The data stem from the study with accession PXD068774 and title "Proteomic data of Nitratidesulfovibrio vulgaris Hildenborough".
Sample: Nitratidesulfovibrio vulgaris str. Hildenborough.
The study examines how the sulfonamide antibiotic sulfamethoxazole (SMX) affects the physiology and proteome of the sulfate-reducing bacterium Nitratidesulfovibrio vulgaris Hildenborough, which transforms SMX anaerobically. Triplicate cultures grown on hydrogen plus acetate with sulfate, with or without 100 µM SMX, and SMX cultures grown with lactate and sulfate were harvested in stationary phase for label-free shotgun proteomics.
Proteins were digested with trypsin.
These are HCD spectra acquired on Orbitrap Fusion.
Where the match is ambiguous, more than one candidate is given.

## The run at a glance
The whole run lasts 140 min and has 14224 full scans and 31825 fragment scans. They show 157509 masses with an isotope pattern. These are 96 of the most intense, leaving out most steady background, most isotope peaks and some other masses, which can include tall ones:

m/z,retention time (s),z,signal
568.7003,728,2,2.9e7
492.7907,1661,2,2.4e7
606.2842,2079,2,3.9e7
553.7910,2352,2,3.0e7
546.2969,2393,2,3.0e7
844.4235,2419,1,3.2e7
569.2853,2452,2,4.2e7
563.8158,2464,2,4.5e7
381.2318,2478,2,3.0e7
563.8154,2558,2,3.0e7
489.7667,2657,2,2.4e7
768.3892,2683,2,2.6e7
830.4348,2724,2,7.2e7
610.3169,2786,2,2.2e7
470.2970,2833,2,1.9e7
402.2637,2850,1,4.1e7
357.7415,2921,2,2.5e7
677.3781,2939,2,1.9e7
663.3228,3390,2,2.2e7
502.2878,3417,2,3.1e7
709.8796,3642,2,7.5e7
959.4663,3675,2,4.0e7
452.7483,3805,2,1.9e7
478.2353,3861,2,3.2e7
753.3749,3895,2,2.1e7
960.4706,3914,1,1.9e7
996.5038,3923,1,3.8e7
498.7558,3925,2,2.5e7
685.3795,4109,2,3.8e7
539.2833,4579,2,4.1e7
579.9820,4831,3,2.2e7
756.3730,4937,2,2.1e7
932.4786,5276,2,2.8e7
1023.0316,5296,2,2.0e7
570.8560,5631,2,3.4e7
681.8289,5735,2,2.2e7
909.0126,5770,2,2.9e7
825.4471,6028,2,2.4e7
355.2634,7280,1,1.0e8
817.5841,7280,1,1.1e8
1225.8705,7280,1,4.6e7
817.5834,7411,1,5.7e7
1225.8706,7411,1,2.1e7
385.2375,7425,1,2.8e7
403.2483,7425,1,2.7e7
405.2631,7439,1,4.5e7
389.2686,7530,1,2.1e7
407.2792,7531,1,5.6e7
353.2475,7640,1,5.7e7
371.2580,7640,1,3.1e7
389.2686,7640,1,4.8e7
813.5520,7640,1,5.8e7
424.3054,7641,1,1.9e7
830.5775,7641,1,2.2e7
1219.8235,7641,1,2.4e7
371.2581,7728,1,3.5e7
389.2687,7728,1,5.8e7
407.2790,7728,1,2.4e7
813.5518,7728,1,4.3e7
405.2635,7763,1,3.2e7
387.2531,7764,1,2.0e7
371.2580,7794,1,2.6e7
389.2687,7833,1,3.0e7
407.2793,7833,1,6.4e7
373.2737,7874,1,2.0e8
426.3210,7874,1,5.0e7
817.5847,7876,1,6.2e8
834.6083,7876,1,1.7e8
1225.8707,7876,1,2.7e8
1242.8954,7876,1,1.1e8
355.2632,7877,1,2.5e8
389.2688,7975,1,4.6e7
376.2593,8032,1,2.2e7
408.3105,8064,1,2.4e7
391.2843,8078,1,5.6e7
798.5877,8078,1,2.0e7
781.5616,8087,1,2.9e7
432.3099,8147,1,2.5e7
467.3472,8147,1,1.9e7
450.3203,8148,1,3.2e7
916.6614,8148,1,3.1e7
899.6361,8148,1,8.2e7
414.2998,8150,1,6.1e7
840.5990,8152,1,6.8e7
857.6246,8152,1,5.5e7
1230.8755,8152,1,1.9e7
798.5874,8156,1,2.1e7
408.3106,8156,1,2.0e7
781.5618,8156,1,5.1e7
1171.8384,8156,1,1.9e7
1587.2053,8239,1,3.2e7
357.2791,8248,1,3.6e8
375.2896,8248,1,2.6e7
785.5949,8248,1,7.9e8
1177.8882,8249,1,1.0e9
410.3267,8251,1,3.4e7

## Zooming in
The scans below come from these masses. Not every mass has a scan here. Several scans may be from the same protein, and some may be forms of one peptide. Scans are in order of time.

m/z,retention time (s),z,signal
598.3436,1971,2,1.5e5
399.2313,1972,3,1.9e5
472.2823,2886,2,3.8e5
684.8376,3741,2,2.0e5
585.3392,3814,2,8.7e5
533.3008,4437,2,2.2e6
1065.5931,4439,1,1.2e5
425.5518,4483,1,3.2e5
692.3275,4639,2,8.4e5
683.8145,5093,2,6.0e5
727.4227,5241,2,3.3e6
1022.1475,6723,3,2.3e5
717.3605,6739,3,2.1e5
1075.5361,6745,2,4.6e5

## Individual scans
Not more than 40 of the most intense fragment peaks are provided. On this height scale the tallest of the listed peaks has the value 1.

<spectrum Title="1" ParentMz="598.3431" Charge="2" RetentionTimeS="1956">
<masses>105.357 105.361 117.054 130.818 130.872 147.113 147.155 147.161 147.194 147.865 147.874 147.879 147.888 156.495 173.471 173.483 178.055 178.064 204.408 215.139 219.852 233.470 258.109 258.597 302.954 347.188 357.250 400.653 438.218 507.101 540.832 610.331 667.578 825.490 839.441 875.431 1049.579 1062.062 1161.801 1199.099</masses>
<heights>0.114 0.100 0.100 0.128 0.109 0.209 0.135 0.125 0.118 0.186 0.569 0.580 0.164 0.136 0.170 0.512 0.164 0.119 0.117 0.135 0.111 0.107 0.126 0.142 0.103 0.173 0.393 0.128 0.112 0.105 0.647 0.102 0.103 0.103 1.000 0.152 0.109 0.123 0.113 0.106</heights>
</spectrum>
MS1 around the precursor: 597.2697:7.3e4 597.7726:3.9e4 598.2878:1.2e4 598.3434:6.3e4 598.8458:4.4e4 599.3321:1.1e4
Ions assigned:
147.113 y1
357.250 y3
825.490 y8
540.832 y10++
610.331 b6
839.441 b8
1049.579 b10
347.188 b7-H2O++
Likeliest peptide: DVRPAATQPLK
Probability: 99%

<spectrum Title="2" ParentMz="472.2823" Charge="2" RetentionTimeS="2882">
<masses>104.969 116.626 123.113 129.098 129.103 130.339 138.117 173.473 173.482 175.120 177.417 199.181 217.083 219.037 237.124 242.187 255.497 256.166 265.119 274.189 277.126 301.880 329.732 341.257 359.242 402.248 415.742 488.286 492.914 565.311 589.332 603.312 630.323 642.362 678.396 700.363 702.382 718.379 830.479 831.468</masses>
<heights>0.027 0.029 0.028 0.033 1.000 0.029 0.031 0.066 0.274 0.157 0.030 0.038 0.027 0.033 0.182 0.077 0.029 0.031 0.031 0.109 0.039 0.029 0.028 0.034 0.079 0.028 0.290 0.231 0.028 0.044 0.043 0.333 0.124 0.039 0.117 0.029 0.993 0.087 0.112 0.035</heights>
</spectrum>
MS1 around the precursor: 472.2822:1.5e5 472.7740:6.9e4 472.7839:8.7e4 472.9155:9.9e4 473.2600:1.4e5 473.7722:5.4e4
Ions assigned:
175.120 y1
359.242 y3
488.286 y4
603.312 y5
702.382 y6
830.479 y7
415.742 y7++
242.187 b2
341.257 b3
Likeliest peptide: IKVDEAIR
Probability: 99%

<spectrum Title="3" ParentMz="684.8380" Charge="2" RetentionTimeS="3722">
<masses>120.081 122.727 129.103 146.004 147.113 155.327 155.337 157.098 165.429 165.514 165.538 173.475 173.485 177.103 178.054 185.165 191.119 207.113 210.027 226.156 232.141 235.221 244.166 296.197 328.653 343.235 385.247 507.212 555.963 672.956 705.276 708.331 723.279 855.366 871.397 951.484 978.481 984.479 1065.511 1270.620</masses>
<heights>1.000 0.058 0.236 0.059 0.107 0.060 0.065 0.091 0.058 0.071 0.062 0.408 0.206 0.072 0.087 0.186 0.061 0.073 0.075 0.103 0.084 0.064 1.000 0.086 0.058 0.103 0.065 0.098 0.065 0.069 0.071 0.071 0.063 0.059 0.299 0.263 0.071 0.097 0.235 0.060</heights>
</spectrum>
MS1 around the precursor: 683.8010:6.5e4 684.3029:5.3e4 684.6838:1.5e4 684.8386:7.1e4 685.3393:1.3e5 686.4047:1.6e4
Ions assigned:
147.113 y1
244.166 y2
343.235 y3
978.481 y8
1065.511 y9
157.098 b2
226.156 y2-H2O
129.103 a2
507.212 int(DDYL)
120.081 F immonium
Likeliest peptide: VGFSEDDYLVPK
Probability: 99%

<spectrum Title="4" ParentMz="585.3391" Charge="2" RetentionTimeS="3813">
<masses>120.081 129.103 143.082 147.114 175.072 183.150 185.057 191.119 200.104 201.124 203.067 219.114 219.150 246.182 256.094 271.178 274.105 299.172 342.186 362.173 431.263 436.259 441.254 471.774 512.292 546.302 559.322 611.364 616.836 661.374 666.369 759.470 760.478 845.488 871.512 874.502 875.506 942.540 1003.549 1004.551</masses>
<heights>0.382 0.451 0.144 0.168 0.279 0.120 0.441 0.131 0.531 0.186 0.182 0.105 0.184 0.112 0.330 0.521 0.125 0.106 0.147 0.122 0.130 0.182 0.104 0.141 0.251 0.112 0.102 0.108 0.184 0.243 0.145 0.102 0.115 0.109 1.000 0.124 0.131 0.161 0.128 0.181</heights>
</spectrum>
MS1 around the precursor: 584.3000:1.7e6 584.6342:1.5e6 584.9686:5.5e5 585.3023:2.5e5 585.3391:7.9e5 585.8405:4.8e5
Ions assigned:
147.114 y1
431.263 y4
661.374 y6
871.512 y8
436.259 y8++
143.082 b2
200.104 b3
299.172 b4
129.103 y1-H2O
271.178 a4
342.186 int(PIM)
441.254 int(VPIM)
512.292 int(PIMVA)
611.364 int(PIMVAV)
Likeliest peptide: AAGVPIMVAVNK
Probability: 98%

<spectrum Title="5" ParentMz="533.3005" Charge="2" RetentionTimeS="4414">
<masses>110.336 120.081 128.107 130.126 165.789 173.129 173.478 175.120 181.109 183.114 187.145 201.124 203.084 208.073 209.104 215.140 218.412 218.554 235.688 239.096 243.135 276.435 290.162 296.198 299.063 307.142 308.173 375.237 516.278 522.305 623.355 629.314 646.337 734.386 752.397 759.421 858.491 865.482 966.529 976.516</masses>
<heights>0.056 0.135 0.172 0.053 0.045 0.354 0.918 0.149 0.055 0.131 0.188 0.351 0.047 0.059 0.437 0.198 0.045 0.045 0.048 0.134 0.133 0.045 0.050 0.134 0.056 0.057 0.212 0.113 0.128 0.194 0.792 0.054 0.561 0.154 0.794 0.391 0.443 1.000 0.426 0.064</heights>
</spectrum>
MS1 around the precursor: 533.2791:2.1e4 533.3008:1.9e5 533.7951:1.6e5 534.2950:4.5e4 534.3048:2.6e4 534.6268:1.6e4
Ions assigned:
175.120 y1
375.237 y3
522.305 y4
623.355 y5
752.397 y6
865.482 y7
966.529 y8
201.124 b2
734.386 y6-H2O
183.114 b2-H2O
296.198 b3-H2O
173.129 a2
187.145 int(TL-CO)
215.140 int(TL)
243.135 int(LE)
120.081 F immonium
Likeliest peptide: VTLETFLSR
Probability: 99%

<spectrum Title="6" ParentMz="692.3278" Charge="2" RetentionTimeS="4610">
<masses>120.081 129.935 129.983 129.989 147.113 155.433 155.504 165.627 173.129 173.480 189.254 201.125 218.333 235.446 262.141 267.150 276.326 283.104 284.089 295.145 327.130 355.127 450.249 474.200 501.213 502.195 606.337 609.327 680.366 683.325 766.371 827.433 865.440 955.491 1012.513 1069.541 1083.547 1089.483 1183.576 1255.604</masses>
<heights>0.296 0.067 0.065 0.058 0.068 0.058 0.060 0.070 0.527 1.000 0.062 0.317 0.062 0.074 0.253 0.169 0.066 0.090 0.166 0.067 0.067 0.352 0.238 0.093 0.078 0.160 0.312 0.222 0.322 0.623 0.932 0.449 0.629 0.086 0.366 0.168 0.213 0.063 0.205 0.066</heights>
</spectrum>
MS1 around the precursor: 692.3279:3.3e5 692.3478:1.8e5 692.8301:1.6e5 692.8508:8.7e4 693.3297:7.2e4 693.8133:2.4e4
Ions assigned:
450.249 y4
606.337 y6
766.371 y7
865.440 y8
1012.513 y9
1083.547 y10
1255.604 y12
283.104 b3-H2O
284.089 b3-NH3
355.127 b4-NH3
501.213 b5-H2O
502.195 b5-NH3
683.325 prec-H2O++
120.081 F immonium
Likeliest peptide: QGDAFVC[+57.0215]GVFAGR
Probability: 99%
Probably co-isolated: SLNNQFASFIDK, 2+, precursor 692.35. Ions: y1 147.113, b2 201.125, y2 262.141, y5 609.327, y6 680.366, y7 827.433, y8 955.491, y9 1069.541, y10 1183.576

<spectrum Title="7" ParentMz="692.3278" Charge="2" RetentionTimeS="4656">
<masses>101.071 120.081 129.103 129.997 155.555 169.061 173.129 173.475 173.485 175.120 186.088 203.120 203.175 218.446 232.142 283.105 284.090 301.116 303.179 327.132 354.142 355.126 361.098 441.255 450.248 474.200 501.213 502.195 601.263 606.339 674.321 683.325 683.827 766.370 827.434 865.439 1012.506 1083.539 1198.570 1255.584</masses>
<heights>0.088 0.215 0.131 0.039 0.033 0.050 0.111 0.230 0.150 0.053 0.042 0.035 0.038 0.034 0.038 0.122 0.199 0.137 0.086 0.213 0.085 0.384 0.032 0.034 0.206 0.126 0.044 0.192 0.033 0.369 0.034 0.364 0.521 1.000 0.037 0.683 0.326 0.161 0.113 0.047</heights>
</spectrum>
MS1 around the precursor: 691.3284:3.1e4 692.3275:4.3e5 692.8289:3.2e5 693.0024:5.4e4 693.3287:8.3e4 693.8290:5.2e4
The same precursor as scan 6. The peaks in common include that scan's y4, y6, y7, y8, y9, y10 and y12.
Ions assigned:
175.120 y1
232.142 y2
303.179 y3
450.248 y4
606.339 y6
766.370 y7
865.439 y8
1012.506 y9
1083.539 y10
1198.570 y11
1255.584 y12
186.088 b2
301.116 b3
169.061 b2-NH3
283.105 b3-H2O
284.090 b3-NH3
354.142 b4-H2O
355.126 b4-NH3
501.213 b5-H2O
502.195 b5-NH3
601.263 b6-NH3
101.071 a1
683.325 prec-H2O++
120.081 F immonium
683.827 prec-H2O++ M+1
Likeliest peptide: QGDAFVC[+57.0215]GVFAGR
Probability: 99%

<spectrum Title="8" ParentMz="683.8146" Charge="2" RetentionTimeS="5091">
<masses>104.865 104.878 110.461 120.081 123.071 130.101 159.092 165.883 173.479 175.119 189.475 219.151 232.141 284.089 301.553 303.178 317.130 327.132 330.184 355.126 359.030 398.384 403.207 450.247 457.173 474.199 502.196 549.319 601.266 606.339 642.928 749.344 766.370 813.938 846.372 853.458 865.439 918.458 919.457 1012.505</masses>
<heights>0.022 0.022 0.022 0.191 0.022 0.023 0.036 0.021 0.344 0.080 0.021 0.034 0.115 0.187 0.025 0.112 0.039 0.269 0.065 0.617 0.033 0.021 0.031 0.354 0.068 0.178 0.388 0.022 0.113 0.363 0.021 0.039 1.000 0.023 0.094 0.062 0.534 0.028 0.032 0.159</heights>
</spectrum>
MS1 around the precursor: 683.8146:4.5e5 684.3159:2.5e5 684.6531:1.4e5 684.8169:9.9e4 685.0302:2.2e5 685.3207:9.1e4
Against scan 6, this peptide measures about 17.03 Da lighter. The peaks in common include that scan's y4, y6, y7, y8 and y9.
Ions assigned:
175.119 y1
232.141 y2
303.178 y3
450.247 y4
549.319 y5
606.339 y6
766.370 y7
865.439 y8
1012.505 y9
284.089 b3
355.126 b4
502.196 b5
601.266 b6
749.344 y7-NH3
327.132 a4
474.199 a5
317.130 int(VC[+57.0215]G)
120.081 F immonium
Likeliest peptide: [-17.0265]-QGDAFVC[+57.0215]GVFAGR
Probability: 99%

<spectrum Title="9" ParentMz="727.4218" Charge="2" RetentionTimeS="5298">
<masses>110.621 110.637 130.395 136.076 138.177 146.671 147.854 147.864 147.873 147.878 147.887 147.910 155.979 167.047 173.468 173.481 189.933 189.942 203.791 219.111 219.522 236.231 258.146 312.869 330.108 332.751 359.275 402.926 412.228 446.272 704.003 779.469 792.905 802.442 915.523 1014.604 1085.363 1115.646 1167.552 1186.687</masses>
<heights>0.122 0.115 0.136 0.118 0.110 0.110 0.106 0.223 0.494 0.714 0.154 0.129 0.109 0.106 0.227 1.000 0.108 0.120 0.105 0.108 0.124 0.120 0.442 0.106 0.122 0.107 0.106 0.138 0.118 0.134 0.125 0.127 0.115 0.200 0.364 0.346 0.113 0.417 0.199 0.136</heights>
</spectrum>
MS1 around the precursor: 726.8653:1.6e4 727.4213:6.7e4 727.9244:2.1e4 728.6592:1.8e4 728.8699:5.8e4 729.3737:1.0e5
Ions assigned:
446.272 y4
802.442 y7
915.523 y8
1014.604 y9
1115.646 y10
1186.687 y11
Likeliest peptide: GPLATVLVQEGTLR
Probability: 90%

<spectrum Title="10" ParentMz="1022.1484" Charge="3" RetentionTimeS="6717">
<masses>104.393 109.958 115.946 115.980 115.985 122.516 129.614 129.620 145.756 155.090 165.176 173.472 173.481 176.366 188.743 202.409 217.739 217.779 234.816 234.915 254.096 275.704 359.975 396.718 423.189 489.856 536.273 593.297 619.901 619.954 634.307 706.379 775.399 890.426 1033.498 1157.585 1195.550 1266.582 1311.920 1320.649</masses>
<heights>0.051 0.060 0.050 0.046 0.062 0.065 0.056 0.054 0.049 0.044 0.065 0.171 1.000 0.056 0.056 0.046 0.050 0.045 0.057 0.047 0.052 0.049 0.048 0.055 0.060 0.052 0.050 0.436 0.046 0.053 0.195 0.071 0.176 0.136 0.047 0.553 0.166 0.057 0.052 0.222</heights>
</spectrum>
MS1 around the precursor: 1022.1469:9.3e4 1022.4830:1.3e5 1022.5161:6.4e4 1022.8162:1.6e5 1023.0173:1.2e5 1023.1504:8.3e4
Ions assigned:
634.307 y6
1195.550 y11
1266.582 y12
Likeliest peptide: EAGPSTPVEVQGFDGVVEAGEEFVSVADDK
Probability: 60%

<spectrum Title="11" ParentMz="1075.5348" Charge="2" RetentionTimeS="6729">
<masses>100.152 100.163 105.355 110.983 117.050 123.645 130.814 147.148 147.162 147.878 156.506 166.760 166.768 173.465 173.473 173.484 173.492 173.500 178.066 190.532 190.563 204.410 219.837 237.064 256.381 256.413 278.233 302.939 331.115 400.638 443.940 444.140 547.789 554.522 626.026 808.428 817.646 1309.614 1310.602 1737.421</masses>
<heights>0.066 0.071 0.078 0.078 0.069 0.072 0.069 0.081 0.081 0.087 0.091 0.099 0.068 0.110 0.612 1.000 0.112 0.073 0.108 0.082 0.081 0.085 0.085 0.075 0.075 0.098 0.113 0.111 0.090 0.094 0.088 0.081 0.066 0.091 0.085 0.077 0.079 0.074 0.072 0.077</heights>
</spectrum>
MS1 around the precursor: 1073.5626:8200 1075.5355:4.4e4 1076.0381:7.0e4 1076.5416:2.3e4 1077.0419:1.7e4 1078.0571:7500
Ions assigned:
808.428 y8
1309.614 y12
Likeliest peptide: ELSELGLVAEDWGGDTIFAK
Probability: 60%

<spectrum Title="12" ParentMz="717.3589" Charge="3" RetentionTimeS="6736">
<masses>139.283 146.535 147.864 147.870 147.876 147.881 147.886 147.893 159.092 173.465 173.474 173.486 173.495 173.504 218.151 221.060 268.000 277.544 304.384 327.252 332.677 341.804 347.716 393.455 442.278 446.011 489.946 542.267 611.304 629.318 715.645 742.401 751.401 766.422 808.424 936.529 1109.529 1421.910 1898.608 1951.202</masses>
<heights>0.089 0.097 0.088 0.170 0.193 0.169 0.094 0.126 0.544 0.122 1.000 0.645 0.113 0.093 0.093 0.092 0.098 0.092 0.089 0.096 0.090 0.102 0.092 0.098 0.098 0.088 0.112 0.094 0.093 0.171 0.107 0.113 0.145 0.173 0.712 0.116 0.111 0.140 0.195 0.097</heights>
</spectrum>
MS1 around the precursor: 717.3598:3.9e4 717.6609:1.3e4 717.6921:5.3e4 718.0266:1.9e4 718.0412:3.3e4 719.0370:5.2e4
Ions assigned:
218.151 y2
751.401 y7
808.424 y8
1109.529 y10
629.318 b6
742.401 b7
611.304 b6-H2O
159.092 W immonium
Likeliest peptide: ELSELGLVAEDWGGDTIFAK
Probability: 90%

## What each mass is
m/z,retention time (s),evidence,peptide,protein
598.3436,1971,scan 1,DVRPAATQPLK,infB
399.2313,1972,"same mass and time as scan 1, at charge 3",DVRPAATQPLK,infB
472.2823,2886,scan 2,IKVDEAIR,infB
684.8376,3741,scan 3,VGFSEDDYLVPK,infB
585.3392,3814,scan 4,AAGVPIMVAVNK,infB
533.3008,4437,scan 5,VTLETFLSR,infB
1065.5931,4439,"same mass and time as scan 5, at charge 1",VTLETFLSR,infB
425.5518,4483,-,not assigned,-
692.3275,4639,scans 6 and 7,QGDAFVC[+57.0215]GVFAGR,infB
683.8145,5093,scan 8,[-17.0265]-QGDAFVC[+57.0215]GVFAGR,infB
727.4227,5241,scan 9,GPLATVLVQEGTLR,infB
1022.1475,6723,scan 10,EAGPSTPVEVQGFDGVVEAGEEFVSVADDK (uncertain),"infB, if the peptide is right"
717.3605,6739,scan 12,ELSELGLVAEDWGGDTIFAK,infB
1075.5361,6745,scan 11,ELSELGLVAEDWGGDTIFAK (uncertain),"infB, if the peptide is right"

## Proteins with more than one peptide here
- Scans 1, 2, 3, 4, 5, 6, 7, 8, 9 and 12: 8 peptides of Translation initiation factor IF-2 (infB, Q72ER1). These scans cover residues 483-493, 499-506, 557-568, 677-688, 702-721, 768-794 and 861-869 of its 1079 residues. Scans 10 and 11 may belong here too.